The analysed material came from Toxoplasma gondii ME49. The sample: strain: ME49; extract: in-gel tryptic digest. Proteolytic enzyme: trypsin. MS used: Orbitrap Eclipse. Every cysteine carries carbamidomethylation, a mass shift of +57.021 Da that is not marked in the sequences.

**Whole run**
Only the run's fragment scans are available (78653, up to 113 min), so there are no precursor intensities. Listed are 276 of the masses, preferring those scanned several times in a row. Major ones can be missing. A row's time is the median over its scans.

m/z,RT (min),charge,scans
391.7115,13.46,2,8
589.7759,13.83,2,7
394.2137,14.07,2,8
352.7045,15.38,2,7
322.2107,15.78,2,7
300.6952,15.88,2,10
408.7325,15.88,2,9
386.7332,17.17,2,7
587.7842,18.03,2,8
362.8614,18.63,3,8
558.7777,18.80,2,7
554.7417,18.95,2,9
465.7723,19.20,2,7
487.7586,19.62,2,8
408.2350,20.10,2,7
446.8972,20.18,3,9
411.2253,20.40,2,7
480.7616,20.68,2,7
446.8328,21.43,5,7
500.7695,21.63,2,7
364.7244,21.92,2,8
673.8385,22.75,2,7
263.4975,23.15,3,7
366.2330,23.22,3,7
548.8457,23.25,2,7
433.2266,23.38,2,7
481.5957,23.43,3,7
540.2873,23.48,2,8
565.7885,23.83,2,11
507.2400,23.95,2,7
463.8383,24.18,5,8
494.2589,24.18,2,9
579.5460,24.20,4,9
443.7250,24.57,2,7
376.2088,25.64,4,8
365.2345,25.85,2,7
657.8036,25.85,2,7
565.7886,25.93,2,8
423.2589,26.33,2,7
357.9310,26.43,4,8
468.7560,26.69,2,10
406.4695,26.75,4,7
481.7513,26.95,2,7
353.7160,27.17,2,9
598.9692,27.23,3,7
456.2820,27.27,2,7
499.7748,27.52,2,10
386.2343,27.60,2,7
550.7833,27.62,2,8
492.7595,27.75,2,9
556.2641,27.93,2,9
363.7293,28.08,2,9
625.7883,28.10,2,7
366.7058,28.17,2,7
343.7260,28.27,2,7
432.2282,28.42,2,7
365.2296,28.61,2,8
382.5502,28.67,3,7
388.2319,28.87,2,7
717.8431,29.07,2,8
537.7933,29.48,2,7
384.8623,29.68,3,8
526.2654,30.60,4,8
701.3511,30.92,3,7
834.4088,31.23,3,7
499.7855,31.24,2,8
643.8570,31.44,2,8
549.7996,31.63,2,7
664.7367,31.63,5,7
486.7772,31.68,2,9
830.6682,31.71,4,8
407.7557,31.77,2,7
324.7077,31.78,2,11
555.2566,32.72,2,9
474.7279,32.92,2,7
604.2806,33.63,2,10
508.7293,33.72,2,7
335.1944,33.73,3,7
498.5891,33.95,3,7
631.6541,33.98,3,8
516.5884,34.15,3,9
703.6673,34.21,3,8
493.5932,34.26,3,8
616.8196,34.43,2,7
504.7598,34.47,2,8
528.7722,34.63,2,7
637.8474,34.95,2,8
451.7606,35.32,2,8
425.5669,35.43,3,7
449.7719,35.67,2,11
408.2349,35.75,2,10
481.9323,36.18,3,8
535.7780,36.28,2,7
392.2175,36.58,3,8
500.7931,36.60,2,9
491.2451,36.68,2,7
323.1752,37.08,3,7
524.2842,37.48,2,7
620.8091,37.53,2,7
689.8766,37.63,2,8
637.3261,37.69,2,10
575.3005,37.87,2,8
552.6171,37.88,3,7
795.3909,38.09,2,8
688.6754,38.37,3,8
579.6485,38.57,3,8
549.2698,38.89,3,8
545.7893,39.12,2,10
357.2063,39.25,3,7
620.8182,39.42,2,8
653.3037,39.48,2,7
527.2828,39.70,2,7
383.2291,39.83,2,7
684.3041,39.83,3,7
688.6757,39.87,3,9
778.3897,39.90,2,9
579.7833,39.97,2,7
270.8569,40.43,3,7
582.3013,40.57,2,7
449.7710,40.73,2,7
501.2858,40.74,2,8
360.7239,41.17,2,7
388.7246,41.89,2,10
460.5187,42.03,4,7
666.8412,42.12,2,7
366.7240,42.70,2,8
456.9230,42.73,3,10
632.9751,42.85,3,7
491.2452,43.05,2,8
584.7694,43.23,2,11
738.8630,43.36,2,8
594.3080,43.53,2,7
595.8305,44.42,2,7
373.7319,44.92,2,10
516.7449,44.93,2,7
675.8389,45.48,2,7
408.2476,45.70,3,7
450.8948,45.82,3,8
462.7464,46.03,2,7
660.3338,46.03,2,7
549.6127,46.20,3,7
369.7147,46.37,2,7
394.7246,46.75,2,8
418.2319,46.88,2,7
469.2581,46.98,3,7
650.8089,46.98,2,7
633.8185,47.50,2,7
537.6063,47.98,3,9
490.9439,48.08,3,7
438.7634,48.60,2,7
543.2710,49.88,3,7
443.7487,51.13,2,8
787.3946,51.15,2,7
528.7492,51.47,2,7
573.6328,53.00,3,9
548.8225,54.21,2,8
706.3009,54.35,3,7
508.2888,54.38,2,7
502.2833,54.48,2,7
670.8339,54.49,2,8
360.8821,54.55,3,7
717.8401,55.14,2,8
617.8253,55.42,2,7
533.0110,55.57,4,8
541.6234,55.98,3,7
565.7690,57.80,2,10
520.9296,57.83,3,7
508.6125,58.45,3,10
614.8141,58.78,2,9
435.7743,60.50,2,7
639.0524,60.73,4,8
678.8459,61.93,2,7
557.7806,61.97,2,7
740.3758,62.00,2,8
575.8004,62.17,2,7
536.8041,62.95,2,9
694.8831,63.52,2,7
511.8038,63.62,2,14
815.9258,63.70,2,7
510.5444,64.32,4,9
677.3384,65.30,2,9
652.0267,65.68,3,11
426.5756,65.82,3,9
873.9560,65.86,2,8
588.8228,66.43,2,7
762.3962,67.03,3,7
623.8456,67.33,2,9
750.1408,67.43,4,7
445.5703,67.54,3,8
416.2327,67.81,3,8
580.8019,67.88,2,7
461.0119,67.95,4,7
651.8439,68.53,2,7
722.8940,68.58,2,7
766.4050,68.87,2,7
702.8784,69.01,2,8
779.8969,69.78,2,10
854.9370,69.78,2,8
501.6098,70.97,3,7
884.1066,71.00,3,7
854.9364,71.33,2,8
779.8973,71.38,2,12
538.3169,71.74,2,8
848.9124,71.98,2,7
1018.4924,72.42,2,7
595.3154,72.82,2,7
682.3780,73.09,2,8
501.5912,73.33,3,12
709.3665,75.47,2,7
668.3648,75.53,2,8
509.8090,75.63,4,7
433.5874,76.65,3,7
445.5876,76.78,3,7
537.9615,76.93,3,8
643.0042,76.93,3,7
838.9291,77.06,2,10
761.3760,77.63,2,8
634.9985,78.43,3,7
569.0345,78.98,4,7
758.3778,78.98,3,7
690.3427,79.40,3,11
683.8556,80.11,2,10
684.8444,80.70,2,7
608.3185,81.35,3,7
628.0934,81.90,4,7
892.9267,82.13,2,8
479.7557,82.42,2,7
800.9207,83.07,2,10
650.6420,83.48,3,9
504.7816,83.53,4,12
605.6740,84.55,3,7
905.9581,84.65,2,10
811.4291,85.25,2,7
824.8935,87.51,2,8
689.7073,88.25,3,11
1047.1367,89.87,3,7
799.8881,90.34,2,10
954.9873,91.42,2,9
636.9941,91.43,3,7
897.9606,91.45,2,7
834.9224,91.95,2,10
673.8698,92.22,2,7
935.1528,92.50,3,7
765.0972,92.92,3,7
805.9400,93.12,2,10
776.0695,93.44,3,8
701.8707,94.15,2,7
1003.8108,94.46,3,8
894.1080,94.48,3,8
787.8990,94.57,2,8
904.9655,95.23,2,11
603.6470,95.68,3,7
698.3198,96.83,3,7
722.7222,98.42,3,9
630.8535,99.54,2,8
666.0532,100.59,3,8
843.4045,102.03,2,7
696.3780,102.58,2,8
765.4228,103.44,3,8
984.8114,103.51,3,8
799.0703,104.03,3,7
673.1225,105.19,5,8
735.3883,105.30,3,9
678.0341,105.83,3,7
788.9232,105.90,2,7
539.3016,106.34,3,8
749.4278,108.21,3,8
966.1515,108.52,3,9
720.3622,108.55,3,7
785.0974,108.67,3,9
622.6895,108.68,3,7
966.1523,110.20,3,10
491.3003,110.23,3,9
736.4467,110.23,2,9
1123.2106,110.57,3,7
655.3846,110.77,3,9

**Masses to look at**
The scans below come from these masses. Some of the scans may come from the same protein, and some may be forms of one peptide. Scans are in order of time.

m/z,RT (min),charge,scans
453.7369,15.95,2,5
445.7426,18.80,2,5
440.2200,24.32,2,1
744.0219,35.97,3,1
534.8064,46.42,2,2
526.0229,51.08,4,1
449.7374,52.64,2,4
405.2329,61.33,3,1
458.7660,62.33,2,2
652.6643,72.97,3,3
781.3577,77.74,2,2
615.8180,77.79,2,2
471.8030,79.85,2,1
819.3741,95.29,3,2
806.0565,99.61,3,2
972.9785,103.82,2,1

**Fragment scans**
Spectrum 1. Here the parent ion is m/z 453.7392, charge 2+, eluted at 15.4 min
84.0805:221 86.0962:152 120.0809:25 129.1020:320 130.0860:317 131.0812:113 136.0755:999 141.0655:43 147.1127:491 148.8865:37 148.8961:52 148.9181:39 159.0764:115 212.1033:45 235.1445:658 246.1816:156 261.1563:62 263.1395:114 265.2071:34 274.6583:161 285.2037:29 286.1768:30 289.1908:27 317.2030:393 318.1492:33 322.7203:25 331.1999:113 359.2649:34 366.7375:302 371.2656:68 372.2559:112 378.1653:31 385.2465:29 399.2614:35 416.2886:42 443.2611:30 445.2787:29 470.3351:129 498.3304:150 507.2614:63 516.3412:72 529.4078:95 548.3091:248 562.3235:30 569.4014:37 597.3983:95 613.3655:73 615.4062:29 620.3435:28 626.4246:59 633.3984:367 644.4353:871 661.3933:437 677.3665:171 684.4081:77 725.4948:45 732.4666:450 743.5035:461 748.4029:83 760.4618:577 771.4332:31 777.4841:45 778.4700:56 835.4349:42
Candidate: ASAGLM[Oxidation]VNK (prob. 99%)
Ion assignments: imm. K-17 at 84.0805, imm. L/I at 86.0962, y1-18 at 129.1020, y1-17 at 130.0860, a2 at 131.0812, b2-18 at 141.0655, y1 at 147.1127, b2 at 159.0764, b3-18 at 212.1033, y2 at 261.1563, y4-64 at 443.2611, y4 at 507.2614, y6-64 at 613.3655, y5 at 620.3435, y6 at 677.3665, y7-64 at 684.4081, y7 at 748.4029, y8-64 at 771.4332, y8 at 835.4349

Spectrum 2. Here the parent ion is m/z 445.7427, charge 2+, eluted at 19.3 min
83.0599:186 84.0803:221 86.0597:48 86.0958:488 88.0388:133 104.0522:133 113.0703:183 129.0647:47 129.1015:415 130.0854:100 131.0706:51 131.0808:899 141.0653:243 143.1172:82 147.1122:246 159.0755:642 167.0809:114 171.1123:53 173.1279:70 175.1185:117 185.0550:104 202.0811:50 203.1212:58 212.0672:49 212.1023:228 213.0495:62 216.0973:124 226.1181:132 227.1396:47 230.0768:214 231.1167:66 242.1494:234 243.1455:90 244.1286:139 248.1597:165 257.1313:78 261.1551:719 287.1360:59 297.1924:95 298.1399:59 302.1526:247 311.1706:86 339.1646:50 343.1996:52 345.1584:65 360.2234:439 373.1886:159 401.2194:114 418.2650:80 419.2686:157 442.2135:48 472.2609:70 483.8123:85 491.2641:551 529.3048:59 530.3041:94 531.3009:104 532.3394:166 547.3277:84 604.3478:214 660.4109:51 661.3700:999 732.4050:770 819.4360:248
Compared with scan 1, this peptide measures about 15.99 Da lighter. Shared peaks include that scan's b2, y1 and y2. Moved by the same mass: scan 1's y4 to 491.2641, y5 to 604.3478, y6 to 661.3700, y7 to 732.4050, y8 to 819.4360.
Candidate: ASAGLMVNK (prob. 99%)
Ion assignments: imm. K-17 at 84.0803, imm. L/I at 86.0958, imm. M at 104.0522, int AG at 129.0647, y1-18 at 129.1015, y1-17 at 130.0854, a2 at 131.0808, b2-18 at 141.0653, int GL-28 at 143.1172, y1 at 147.1122, b2 at 159.0755, int GL at 171.1123, int MV-28 at 203.1212, b3-18 at 212.1023, int SAG at 216.0973, int MV at 231.1167, int AGL at 242.1494, y2-18 at 243.1455, y2-17 at 244.1286, y2 at 261.1551, b4 at 287.1360, int GLM at 302.1526, y3-17 at 343.1996, int MVN at 345.1584, y3 at 360.2234, int AGLM at 373.1886, y8-18^2 at 401.2194, y4 at 491.2641, y5 at 604.3478, y6 at 661.3700, y7 at 732.4050, y8 at 819.4360

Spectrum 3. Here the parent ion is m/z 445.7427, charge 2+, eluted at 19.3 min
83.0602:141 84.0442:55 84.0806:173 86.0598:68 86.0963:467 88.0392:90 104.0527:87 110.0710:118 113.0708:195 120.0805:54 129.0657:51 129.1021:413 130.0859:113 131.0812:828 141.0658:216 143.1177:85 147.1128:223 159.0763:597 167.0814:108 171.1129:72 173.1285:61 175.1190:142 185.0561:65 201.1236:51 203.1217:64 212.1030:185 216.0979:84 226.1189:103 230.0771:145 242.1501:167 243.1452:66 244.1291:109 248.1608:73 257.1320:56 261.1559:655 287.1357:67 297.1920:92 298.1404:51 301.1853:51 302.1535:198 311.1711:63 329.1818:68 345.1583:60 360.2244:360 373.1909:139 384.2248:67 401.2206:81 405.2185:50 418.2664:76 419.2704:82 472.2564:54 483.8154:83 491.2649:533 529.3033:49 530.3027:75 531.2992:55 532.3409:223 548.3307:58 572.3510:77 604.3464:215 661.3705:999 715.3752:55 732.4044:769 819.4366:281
The same precursor as scan 2 and at about the same time. Recurring here: scan 2's y1, y2, y3, y4, y5, y6, y7 and y8.
Candidate: ASAGLMVNK (prob. 99%)
Ion assignments: imm. K-17 at 84.0806, imm. L/I at 86.0963, imm. M at 104.0527, int AG at 129.0657, y1-18 at 129.1021, y1-17 at 130.0859, a2 at 131.0812, b2-18 at 141.0658, int GL-28 at 143.1177, y1 at 147.1128, b2 at 159.0763, int GL at 171.1129, b3-18 at 212.1030, int SAG at 216.0979, int AGL at 242.1501, y2-18 at 243.1452, y2-17 at 244.1291, y2 at 261.1559, b4 at 287.1357, int GLM at 302.1535, int SAGL at 329.1818, int MVN at 345.1583, y3 at 360.2244, int AGLM at 373.1909, y8-18^2 at 401.2206, y4 at 491.2649, y5 at 604.3464, y6 at 661.3705, y7-17 at 715.3752, y7 at 732.4044, y8 at 819.4366

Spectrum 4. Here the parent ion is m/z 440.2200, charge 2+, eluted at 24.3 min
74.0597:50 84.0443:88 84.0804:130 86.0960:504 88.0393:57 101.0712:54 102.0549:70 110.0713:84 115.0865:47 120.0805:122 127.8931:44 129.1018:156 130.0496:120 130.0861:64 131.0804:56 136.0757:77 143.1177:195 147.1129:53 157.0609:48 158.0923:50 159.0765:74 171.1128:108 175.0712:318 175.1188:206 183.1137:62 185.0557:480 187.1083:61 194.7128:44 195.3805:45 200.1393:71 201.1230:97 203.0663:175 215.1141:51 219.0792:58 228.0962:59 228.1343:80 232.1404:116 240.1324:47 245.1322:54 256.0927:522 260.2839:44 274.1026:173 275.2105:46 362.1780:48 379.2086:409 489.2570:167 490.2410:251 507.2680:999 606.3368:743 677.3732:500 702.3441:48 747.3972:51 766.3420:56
Candidate: DSAVQFGR (prob. 99%)
Ion assignments: imm. Q-17 at 84.0443, a1 at 88.0393, imm. Q at 101.0712, imm. F at 120.0805, int SA-28 at 131.0804, int AV-28 at 143.1177, y1-17 at 158.0923, int SA at 159.0765, int AV at 171.1128, a2 at 175.0712, y1 at 175.1188, b2-18 at 185.0557, int VQ-28 at 200.1393, b2 at 203.0663, y2-17 at 215.1141, int VQ at 228.1343, y2 at 232.1404, b3-18 at 256.0927, b3 at 274.1026, y3-17 at 362.1780, y3 at 379.2086, y4-18 at 489.2570, y4-17 at 490.2410, y4 at 507.2680, y5 at 606.3368, y6 at 677.3732

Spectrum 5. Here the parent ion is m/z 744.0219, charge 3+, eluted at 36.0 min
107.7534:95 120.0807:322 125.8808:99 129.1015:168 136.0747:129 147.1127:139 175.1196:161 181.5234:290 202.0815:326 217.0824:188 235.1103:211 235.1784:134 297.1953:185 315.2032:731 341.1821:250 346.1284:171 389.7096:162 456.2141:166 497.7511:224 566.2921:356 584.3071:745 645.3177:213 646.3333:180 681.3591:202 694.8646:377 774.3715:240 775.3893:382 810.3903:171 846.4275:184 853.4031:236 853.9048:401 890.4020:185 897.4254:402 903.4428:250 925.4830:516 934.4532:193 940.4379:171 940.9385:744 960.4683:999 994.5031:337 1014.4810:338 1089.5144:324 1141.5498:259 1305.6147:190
Candidate: KPAEASPPFSEEGGAEETTPAK (prob. 99%)
Ion assignments: imm. F at 120.0807, y1-18 at 129.1015, y1 at 147.1127, int SE at 217.0824, int FS at 235.1103, b3 at 297.1953, y3 at 315.2032, b7^2 at 341.1821, int SEE at 346.1284, b8^2 at 389.7096, int PAEAS at 456.2141, b10-18^2 at 497.7511, b6-18 at 566.2921, b6 at 584.3071, y6 at 646.3333, b7 at 681.3591, y7 at 775.3893, y8 at 846.4275, y9 at 903.4428, b9 at 925.4830, y10 at 960.4683, b10-18 at 994.5031, y11 at 1089.5144, b11 at 1141.5498

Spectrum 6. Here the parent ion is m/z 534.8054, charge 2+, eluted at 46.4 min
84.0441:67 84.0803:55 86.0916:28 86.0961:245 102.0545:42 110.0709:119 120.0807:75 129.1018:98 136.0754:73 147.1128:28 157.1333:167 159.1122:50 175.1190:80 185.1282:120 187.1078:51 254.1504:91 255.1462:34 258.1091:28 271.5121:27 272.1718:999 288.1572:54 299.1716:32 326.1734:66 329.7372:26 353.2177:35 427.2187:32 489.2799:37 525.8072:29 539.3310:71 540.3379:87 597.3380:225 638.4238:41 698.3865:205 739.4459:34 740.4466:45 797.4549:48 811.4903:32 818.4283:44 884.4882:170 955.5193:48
Candidate: LASVTPLDPR (prob. 99%)
Ion assignments: imm. L/I at 86.0961, a2 at 157.1333, int SV-28 at 159.1122, y1 at 175.1190, b2 at 185.1282, int SV at 187.1078, b3-18 at 254.1504, y2-17 at 255.1462, y2 at 272.1718, int SVT at 288.1572, y5^2 at 299.1716, int PLD at 326.1734, b4-18 at 353.2177, int TPLD at 427.2187, p-18^2 at 525.8072, y5 at 597.3380, y6 at 698.3865, y8 at 884.4882, y9 at 955.5193

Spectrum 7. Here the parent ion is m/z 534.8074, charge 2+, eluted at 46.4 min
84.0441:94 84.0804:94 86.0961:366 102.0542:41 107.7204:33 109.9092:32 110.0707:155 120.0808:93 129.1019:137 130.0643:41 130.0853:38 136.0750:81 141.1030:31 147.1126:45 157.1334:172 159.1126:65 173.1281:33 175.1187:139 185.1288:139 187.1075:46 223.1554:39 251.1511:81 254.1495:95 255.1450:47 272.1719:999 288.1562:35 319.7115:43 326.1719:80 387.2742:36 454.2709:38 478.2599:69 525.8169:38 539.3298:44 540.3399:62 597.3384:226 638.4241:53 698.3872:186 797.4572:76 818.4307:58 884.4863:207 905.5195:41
Same precursor as scan 6 and at about the same time. Shared peaks include that scan's b2, y1, y2, y5, y6 and y8.
Candidate: LASVTPLDPR (prob. 99%)
Ion assignments: imm. L/I at 86.0961, a2 at 157.1334, int SV-28 at 159.1126, y1 at 175.1187, b2 at 185.1288, int SV at 187.1075, b3-18 at 254.1495, y2-17 at 255.1450, y2 at 272.1719, int SVT at 288.1562, int PLD at 326.1719, b5-18 at 454.2709, y9^2 at 478.2599, y5 at 597.3384, y6 at 698.3872, y7 at 797.4572, y8 at 884.4863

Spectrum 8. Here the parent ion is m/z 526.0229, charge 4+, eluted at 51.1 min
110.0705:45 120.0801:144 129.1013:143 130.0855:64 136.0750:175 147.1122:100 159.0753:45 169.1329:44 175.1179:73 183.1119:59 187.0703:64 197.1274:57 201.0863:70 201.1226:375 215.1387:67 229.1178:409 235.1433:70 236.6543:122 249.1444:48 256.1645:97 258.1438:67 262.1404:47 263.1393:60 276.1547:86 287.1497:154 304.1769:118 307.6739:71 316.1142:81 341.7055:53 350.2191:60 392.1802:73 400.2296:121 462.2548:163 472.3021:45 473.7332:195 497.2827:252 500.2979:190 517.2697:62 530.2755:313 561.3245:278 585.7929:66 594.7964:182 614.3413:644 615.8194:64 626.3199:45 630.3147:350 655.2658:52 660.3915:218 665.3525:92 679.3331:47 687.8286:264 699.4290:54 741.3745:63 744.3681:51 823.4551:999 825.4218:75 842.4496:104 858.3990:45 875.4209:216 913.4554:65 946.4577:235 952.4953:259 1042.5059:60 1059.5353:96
Candidate: FRPVNLDAELAGQREEEK (prob. 99%)
Ion assignments: imm. F at 120.0801, y1-18 at 129.1013, y1-17 at 130.0855, y1 at 147.1122, int DA-28 at 159.0753, int PV-28 at 169.1329, int DA at 187.0703, int PV at 197.1274, int AE at 201.0863, int LD-28 at 201.1226, int LD at 229.1178, y2-18 at 258.1438, y2 at 276.1547, b2-17 at 287.1497, b2 at 304.1769, b5^2 at 307.6739, int DAE at 316.1142, a4 at 472.3021, y8^2 at 473.7332, b4 at 500.2979, y9^2 at 530.2755, y10-18^2 at 585.7929, y10^2 at 594.7964, b5 at 614.3413, y11^2 at 630.3147, y12^2 at 687.8286, y13^2 at 744.3681, b7-17 at 825.4218, b7 at 842.4496, y7-17 at 858.3990, y7 at 875.4209, b16^2 at 913.4554, y8 at 946.4577, y9-17 at 1042.5059, y9 at 1059.5353

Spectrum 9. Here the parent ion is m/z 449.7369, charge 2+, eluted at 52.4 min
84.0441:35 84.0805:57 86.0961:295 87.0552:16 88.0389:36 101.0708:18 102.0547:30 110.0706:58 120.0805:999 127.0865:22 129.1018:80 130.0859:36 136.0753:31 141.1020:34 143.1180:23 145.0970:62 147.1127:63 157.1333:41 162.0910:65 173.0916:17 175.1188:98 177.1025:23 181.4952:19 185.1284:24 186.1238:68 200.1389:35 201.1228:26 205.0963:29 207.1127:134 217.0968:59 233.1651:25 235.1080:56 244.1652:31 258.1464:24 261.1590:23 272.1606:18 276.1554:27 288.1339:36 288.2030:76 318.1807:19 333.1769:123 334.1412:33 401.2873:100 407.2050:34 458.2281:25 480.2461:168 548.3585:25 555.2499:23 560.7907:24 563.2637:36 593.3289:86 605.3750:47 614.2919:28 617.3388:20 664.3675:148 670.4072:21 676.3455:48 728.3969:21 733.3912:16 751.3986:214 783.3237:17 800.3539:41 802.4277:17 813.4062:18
Candidate: FSALFGEK (prob. 99%)
Ion assignments: imm. E-18 at 84.0441, imm. K-17 at 84.0805, imm. L/I at 86.0961, imm. E at 102.0547, imm. F at 120.0805, y1-18 at 129.1018, y1-17 at 130.0859, y1 at 147.1127, int AL-28 at 157.1333, int FG-28 at 177.1025, int AL at 185.1284, int FG at 205.0963, a2 at 207.1127, b2-18 at 217.0968, int LF-28 at 233.1651, b2 at 235.1080, y2-18 at 258.1464, int LF at 261.1590, int SAL at 272.1606, y2 at 276.1554, b3-18 at 288.1339, int LFG at 318.1807, y3 at 333.1769, int FGE at 334.1412, y4 at 480.2461, y5 at 593.3289, y6 at 664.3675, y7-18 at 733.3912, y7 at 751.3986

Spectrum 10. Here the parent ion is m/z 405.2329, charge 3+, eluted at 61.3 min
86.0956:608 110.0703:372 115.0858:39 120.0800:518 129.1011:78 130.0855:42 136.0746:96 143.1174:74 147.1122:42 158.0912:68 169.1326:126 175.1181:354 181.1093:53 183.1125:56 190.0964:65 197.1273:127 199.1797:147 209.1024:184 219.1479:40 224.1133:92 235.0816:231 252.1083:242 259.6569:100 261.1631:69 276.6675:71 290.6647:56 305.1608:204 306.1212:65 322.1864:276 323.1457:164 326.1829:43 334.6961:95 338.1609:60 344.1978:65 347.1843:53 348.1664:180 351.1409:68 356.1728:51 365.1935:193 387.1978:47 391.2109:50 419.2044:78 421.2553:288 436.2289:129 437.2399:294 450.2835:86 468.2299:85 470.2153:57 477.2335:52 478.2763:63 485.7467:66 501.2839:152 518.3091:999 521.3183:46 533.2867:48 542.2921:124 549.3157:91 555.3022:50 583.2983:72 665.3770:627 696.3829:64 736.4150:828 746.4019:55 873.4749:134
Candidate: ILNHAFPVFR (prob. 99%)
Ion assignments: imm. L/I at 86.0956, imm. H at 110.0703, imm. F at 120.0800, y1-17 at 158.0912, int PV-28 at 169.1326, y1 at 175.1181, int HA-28 at 181.1093, int PV at 197.1273, a2 at 199.1797, int HA at 209.1024, int NH-28 at 224.1133, int NH at 252.1083, y4^2 at 259.6569, y2-17 at 305.1608, y2 at 322.1864, int NHA at 323.1457, int FPV at 344.1978, int HAF at 356.1728, int LNH at 365.1935, y3 at 421.2553, int LNHA at 436.2289, y7^2 at 437.2399, a4 at 450.2835, int NHAF at 470.2153, b4 at 478.2763, y8-17^2 at 485.7467, y4-17 at 501.2839, y4 at 518.3091, a5 at 521.3183, y9-17^2 at 542.2921, b5 at 549.3157, y5 at 665.3770, b6 at 696.3829, y6 at 736.4150, y7 at 873.4749

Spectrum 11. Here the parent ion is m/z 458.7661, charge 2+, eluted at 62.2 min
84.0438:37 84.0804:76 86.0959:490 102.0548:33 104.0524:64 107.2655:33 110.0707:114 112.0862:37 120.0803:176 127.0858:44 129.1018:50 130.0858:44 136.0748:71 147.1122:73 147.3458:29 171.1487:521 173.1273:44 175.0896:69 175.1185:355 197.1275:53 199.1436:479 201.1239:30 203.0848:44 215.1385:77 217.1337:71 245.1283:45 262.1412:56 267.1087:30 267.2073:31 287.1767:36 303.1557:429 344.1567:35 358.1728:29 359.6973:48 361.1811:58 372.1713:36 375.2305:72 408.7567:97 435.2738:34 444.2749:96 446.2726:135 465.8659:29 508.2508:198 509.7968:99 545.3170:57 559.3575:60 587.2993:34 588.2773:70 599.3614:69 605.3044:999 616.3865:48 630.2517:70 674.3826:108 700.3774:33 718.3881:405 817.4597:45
Candidate: VVLPFADR (prob. 99%)
Ion assignments: imm. L/I at 86.0959, imm. R-17 at 112.0862, imm. F at 120.0803, a2 at 171.1487, y1 at 175.1185, b2 at 199.1436, int PF-28 at 217.1337, int PF at 245.1283, y5^2 at 303.1557, y3-17 at 344.1567, y6^2 at 359.6973, y3 at 361.1811, y4 at 508.2508, y5-17 at 588.2773, y5 at 605.3044, y6-18 at 700.3774, y6 at 718.3881, y7 at 817.4597

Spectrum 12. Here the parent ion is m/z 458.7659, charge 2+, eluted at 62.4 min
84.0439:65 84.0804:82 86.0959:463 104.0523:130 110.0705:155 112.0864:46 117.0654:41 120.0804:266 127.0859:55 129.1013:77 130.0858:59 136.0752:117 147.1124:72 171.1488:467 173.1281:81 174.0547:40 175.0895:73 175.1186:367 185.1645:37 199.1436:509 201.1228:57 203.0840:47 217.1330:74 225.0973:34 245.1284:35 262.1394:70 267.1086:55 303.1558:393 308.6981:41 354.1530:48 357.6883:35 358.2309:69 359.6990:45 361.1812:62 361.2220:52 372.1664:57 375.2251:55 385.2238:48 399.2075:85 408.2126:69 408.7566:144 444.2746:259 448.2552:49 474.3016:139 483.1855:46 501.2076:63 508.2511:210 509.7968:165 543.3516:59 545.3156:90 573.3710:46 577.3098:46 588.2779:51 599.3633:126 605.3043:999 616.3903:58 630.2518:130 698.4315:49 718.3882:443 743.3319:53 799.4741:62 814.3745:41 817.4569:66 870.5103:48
Same precursor as scan 11 and at about the same time. The peaks in common include scan 11's y1, y3, y4, y5, y5^2, y6, y6^2 and y7.
Candidate: VVLPFADR (prob. 99%)
Ion assignments: imm. L/I at 86.0959, imm. R-17 at 112.0864, imm. F at 120.0804, a2 at 171.1488, y1 at 175.1186, b2 at 199.1436, int PF-28 at 217.1330, int PF at 245.1284, y5^2 at 303.1558, y6^2 at 359.6990, y3 at 361.1812, y4 at 508.2511, y5-17 at 588.2779, y5 at 605.3043, y6 at 718.3882, y7 at 817.4569

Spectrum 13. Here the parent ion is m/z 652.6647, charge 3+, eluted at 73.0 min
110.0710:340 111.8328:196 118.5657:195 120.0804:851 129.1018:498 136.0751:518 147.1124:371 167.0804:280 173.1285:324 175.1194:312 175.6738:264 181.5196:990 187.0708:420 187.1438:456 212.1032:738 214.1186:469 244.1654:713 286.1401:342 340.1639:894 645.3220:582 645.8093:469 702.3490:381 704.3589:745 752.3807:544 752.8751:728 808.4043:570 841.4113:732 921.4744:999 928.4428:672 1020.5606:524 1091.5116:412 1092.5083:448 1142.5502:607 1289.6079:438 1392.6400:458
Candidate: PNQITIFTEAHNIACAR (prob. 99%)
Ion assignments: imm. H at 110.0710, imm. F at 120.0804, y1 at 175.1194, b2 at 212.1032, b3 at 340.1639, y6 at 704.3589, y13^2 at 752.3807, y7 at 841.4113, y10 at 1142.5502, y11 at 1289.6079

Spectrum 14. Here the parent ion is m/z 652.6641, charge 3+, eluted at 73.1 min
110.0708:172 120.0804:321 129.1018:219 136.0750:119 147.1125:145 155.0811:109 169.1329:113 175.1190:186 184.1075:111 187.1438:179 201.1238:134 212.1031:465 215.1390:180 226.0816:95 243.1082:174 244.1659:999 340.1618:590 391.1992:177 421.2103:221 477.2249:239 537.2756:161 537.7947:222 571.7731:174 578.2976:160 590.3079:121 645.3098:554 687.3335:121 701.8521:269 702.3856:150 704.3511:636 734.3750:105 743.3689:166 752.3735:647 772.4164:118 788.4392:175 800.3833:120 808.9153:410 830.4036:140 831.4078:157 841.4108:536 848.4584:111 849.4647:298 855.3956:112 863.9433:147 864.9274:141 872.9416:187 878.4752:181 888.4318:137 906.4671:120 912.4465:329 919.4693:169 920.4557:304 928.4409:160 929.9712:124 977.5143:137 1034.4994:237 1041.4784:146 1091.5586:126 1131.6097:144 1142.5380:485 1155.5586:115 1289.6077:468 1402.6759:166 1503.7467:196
Same precursor as scan 13 and at about the same time. Shared peaks include that scan's b2, b3, y1, y6, y7, y10, y11 and y13^2.
Candidate: PNQITIFTEAHNIACAR (prob. 99%)
Ion assignments: imm. H at 110.0708, imm. F at 120.0804, y1 at 175.1190, a2 at 184.1075, int IT-28 at 187.1438, b2 at 212.1031, int IT at 215.1390, int NQ at 243.1082, b3 at 340.1618, y7^2 at 421.2103, y4 at 477.2249, y10^2 at 571.7731, y5 at 590.3079, y11^2 at 645.3098, y12^2 at 701.8521, y6 at 704.3511, y13-18^2 at 743.3689, y13^2 at 752.3735, y14^2 at 808.9153, y7 at 841.4108, y15-18^2 at 863.9433, y15^2 at 872.9416, y8 at 912.4465, y16^2 at 929.9712, y10 at 1142.5380, y11 at 1289.6077, y13 at 1503.7467

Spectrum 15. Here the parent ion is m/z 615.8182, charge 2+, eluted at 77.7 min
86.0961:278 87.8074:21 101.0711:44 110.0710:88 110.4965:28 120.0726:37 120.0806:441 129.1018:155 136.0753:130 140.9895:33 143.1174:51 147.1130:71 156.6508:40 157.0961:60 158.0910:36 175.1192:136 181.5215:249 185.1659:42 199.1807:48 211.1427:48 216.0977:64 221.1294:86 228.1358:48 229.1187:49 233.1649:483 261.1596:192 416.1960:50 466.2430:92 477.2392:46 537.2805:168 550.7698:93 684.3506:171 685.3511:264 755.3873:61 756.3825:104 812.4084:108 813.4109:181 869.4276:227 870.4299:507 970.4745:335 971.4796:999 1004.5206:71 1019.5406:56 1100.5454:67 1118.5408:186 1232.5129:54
Candidate: LFTGGAFASFGR (prob. 99%)
Ion assignments: imm. L/I at 86.0961, imm. F at 120.0806, y1-17 at 158.0910, y1 at 175.1192, int TGG at 216.0977, a2 at 233.1649, b2 at 261.1596, y4 at 466.2430, y5 at 537.2805, y11-17^2 at 550.7698, y6 at 684.3506, y7 at 755.3873, y8 at 812.4084, y9 at 869.4276, y10 at 970.4745

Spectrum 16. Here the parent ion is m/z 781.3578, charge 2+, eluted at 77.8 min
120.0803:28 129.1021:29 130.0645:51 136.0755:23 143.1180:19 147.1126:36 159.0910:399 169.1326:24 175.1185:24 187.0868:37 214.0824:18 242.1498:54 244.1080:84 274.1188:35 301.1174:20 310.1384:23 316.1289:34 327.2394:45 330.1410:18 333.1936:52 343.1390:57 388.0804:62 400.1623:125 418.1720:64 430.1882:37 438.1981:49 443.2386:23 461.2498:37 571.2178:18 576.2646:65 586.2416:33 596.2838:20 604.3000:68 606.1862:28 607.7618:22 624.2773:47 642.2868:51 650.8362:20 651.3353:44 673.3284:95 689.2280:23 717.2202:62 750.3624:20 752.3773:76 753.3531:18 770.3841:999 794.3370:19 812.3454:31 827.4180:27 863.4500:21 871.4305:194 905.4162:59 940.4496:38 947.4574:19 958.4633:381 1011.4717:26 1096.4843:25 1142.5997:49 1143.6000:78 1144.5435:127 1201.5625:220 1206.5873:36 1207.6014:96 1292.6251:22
Candidate: SSWGWSTPPDQWK (prob. 99%)
Ion assignments: y1-18 at 129.1021, y1 at 147.1126, imm. W at 159.0910, int WG at 244.1080, int SW at 274.1188, int PPD at 310.1384, y2 at 333.1936, b3-18 at 343.1390, b4-18 at 400.1623, b4 at 418.1720, int WGW at 430.1882, int PPDQ at 438.1981, y3-18 at 443.2386, y3 at 461.2498, b5-18 at 586.2416, int PPDQW at 624.2773, y5 at 673.3284, y6-18 at 752.3773, y6-17 at 753.3531, y6 at 770.3841, y7 at 871.4305, y8-18 at 940.4496, y8 at 958.4633, y9 at 1144.5435, y10 at 1201.5625

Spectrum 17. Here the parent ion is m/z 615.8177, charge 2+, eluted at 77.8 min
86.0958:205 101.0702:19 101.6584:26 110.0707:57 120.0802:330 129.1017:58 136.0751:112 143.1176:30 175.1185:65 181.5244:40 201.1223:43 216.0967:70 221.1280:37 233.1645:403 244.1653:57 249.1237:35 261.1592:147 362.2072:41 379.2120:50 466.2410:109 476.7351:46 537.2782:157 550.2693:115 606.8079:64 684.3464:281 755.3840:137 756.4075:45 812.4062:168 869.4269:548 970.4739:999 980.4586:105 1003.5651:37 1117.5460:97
Same precursor as scan 15 and at about the same time. Recurring here: scan 15's y1, y4, y5, y6, y7, y8, y9 and y10.
Candidate: LFTGGAFASFGR (prob. 99%)
Ion assignments: imm. L/I at 86.0958, imm. F at 120.0802, y1 at 175.1185, int TGG at 216.0967, int FT-28 at 221.1280, a2 at 233.1645, int FT at 249.1237, b2 at 261.1592, b3 at 362.2072, y3 at 379.2120, y4 at 466.2410, y10-18^2 at 476.7351, y5 at 537.2782, y11-18^2 at 550.2693, p-18^2 at 606.8079, y6 at 684.3464, y7 at 755.3840, y8 at 812.4062, y9 at 869.4269, y10 at 970.4739, y11 at 1117.5460

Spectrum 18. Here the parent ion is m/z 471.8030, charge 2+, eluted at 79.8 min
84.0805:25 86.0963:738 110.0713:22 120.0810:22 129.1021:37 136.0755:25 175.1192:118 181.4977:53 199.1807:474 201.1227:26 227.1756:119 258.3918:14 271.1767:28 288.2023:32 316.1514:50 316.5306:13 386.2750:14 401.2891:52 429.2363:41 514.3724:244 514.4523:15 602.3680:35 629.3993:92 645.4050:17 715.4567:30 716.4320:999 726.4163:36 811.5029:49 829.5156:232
Candidate: LLSDLLIR (prob. 99%)
Ion assignments: imm. L/I at 86.0963, y1 at 175.1192, a2 at 199.1807, int LS at 201.1227, b2 at 227.1756, y2-17 at 271.1767, y2 at 288.2023, int LSD at 316.1514, y3 at 401.2891, b4 at 429.2363, y4 at 514.3724, y5 at 629.3993, y6 at 716.4320, y7-18 at 811.5029, y7 at 829.5156

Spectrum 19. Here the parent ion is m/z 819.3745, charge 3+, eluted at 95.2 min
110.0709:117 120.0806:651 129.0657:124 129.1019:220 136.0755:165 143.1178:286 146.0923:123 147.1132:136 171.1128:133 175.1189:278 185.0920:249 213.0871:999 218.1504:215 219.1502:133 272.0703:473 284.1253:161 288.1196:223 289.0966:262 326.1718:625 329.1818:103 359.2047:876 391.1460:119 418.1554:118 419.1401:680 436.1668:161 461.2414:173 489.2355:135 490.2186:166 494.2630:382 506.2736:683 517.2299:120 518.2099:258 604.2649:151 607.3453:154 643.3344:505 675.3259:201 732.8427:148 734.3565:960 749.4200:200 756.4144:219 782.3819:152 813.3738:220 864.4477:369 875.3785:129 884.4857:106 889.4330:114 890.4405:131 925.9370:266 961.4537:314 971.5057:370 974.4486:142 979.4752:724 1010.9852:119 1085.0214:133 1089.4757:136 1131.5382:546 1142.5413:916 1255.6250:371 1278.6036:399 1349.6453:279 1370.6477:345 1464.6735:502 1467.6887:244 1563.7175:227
Candidate: QCFVASEAVDAFCSQLHFPSR (prob. 99%)
Ion assignments: imm. H at 110.0709, imm. F at 120.0806, int VA-28 at 143.1178, int VA at 171.1128, y1 at 175.1189, int PS at 185.0920, b2-17 at 272.0703, int ASE at 288.1196, b2 at 289.0966, int SQL at 329.1818, y3 at 359.2047, b3-18 at 418.1554, b3-17 at 419.1401, b3 at 436.1668, y4 at 506.2736, b4-18 at 517.2299, b4-17 at 518.2099, y5 at 643.3344, y11^2 at 675.3259, y12^2 at 732.8427, y6 at 756.4144, y13^2 at 782.3819, p-18^3 at 813.3738, b8-18 at 875.3785, y7 at 884.4857, y16^2 at 925.9370, y17^2 at 961.4537, y8 at 971.5057, b9-18 at 974.4486, y18^2 at 1010.9852, b10-18 at 1089.4757, y9 at 1131.5382, y10 at 1278.6036, y11 at 1349.6453, y12 at 1464.6735, y13 at 1563.7175

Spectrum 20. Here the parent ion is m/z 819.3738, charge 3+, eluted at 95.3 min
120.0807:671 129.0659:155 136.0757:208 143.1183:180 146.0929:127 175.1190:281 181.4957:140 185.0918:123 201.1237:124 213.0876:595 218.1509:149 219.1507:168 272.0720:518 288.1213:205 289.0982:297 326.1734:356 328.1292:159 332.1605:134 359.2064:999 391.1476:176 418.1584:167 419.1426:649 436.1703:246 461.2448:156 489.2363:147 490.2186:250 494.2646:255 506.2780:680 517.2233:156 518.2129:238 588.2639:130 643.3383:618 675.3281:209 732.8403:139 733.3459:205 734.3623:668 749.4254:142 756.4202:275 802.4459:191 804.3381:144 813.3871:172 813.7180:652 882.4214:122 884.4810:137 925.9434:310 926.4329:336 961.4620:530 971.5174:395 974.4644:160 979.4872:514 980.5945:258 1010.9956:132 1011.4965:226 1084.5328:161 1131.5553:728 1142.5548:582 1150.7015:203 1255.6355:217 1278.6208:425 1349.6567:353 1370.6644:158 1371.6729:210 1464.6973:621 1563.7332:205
Same precursor as scan 19 and at about the same time. The peaks in common include that scan's y11, y11^2, y12, y12^2, y13, y16^2, y17^2 and y18^2.
Candidate: QCFVASEAVDAFCSQLHFPSR (prob. 99%)
Ion assignments: imm. F at 120.0807, y1 at 175.1190, b2-17 at 272.0720, int ASE at 288.1213, b2 at 289.0982, y3 at 359.2064, b3-18 at 418.1584, b3-17 at 419.1426, b3 at 436.1703, y4 at 506.2780, b4-18 at 517.2233, b4-17 at 518.2129, b5-18 at 588.2639, y5 at 643.3383, y11^2 at 675.3281, y12^2 at 732.8403, y12^2 iso1 at 733.3459, y6 at 756.4202, b7-18 at 804.3381, p-18^3 at 813.3871, p-17^3 at 813.7180, y15^2 at 882.4214, y7 at 884.4810, y16^2 at 925.9434, y17^2 at 961.4620, y8 at 971.5174, b9-18 at 974.4644, y18^2 at 1010.9956, y18^2 iso1 at 1011.4965, y19^2 at 1084.5328, y9 at 1131.5553, y10 at 1278.6208, y11 at 1349.6567, y12 at 1464.6973, y13 at 1563.7332

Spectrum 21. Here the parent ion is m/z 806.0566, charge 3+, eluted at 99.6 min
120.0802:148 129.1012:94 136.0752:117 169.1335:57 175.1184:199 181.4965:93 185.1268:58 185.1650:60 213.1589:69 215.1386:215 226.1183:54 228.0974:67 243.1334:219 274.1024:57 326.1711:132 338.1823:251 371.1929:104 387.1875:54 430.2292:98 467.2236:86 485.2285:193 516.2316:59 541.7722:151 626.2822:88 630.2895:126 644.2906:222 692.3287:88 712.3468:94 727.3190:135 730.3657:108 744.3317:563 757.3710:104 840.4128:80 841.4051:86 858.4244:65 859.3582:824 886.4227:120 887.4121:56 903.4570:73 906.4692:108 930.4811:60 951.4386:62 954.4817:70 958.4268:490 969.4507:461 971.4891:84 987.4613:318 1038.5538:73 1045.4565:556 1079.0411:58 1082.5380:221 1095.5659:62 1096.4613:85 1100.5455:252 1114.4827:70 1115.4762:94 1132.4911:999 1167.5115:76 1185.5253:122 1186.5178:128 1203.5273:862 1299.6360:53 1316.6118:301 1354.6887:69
Candidate: LEQSGELETLLASSVDNYEYR (prob. 99%)
Ion assignments: imm. Y at 136.0752, y1 at 175.1184, int LA at 185.1268, a2 at 215.1386, b2 at 243.1334, int SGE at 274.1024, y2 at 338.1823, b3 at 371.1929, int SGEL at 387.1875, y3 at 467.2236, b6-18 at 626.2822, y4 at 630.2895, b6 at 644.2906, y5 at 744.3317, b7 at 757.3710, a8 at 858.4244, y6 at 859.3582, b8 at 886.4227, y7 at 958.4268, b9-18 at 969.4507, b9 at 987.4613, y8 at 1045.4565, b10-18 at 1082.5380, b10 at 1100.5455, y9-18 at 1114.4827, y9-18 iso1 at 1115.4762, y9 at 1132.4911, y10-18 at 1185.5253, y10 at 1203.5273, y11 at 1316.6118

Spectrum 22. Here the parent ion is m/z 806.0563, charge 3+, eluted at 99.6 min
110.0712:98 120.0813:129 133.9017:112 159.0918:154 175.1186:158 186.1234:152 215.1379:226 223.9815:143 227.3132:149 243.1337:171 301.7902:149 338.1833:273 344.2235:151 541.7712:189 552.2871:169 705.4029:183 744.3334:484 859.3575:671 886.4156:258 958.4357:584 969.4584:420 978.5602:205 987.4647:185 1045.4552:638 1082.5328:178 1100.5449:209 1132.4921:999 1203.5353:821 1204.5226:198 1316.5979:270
The same precursor as scan 21 and at about the same time. Shared peaks include scan 21's y2, y5, y6, y7, y8, y9, y10 and y11.
Candidate: LEQSGELETLLASSVDNYEYR (prob. 99%)
Ion assignments: y1 at 175.1186, a2 at 215.1379, b2 at 243.1337, y2 at 338.1833, y5 at 744.3334, y6 at 859.3575, b8 at 886.4156, y7 at 958.4357, b9-18 at 969.4584, b9 at 987.4647, y8 at 1045.4552, b10-18 at 1082.5328, b10 at 1100.5449, y9 at 1132.4921, y10 at 1203.5353, y11 at 1316.5979

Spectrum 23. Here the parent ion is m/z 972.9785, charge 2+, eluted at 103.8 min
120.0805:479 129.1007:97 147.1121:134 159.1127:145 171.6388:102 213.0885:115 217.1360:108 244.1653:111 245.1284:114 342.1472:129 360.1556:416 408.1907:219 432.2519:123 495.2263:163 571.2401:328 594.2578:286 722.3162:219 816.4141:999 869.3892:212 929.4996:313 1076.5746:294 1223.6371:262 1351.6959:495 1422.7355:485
Candidate: DPFYAGAFFIPASEADVK (prob. 90%)
Ion assignments: imm. F at 120.0805, y1 at 147.1121, b2 at 213.0885, int PF-28 at 217.1360, int PF at 245.1284, b3-18 at 342.1472, b3 at 360.1556, int PFY at 408.1907, y4 at 432.2519, int PASEAD at 571.2401, b5 at 594.2578, b7 at 722.3162, y8 at 816.4141, b8 at 869.3892, y9 at 929.4996, y10 at 1076.5746, y11 at 1223.6371, y13 at 1351.6959, y14 at 1422.7355

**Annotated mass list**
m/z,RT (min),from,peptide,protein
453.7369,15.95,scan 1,ASAGLM[Oxidation]VNK,MIR domain-containing protein (S8GFY7)
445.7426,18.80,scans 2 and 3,ASAGLMVNK,MIR domain-containing protein (S8GFY7)
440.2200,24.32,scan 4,DSAVQFGR,DEP domain-containing protein (S8G1F7)
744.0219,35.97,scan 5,KPAEASPPFSEEGGAEETTPAK,DEP domain-containing protein (S8G1F7)
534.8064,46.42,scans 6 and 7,LASVTPLDPR,DEP domain-containing protein (S8G1F7)
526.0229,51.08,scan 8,FRPVNLDAELAGQREEEK,DNA double-strand break repair rad50 ATPase (S8ETI9)
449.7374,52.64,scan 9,FSALFGEK,DEP domain-containing protein (S8G1F7)
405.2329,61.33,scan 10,ILNHAFPVFR,DNA double-strand break repair rad50 ATPase (S8ETI9)
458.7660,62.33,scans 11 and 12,VVLPFADR,DEP domain-containing protein (S8G1F7)
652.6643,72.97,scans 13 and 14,PNQITIFTEAHNIACAR,DEP domain-containing protein (S8G1F7)
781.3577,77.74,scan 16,SSWGWSTPPDQWK,MIR domain-containing protein (S8GFY7)
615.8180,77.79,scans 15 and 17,LFTGGAFASFGR,DEP domain-containing protein (S8G1F7)
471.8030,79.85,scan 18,LLSDLLIR,DEP domain-containing protein (S8G1F7)
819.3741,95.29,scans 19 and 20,QCFVASEAVDAFCSQLHFPSR,DEP domain-containing protein (S8G1F7)
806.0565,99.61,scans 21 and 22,LEQSGELETLLASSVDNYEYR,DEP domain-containing protein (S8G1F7)
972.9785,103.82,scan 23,DPFYAGAFFIPASEADVK,DEP domain-containing protein (S8G1F7)

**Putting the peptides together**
- Scans 1, 2, 3 and 16: 2 peptides of MIR domain-containing protein (TGME49_228630, S8GFY7). These scans cover residues 291-312 of its 328 residues.
- Scans 4, 5, 6, 7, 9, 11, 12, 13, 14, 15, 17, 18, 19, 20, 21, 22 and 23: 11 peptides of DEP domain-containing protein (TGME49_277790, S8G1F7). These scans cover residues 2-18, 22-29, 98-109, 206-226, 346-375, 536-545, 568-585, 615-622 and 631-659 of its 1425 residues.
- Scans 8 and 10: 2 peptides of DNA double-strand break repair rad50 ATPase (TGME49_235398, S8ETI9). These scans cover residues 199-216 and 564-573 of its 612 residues.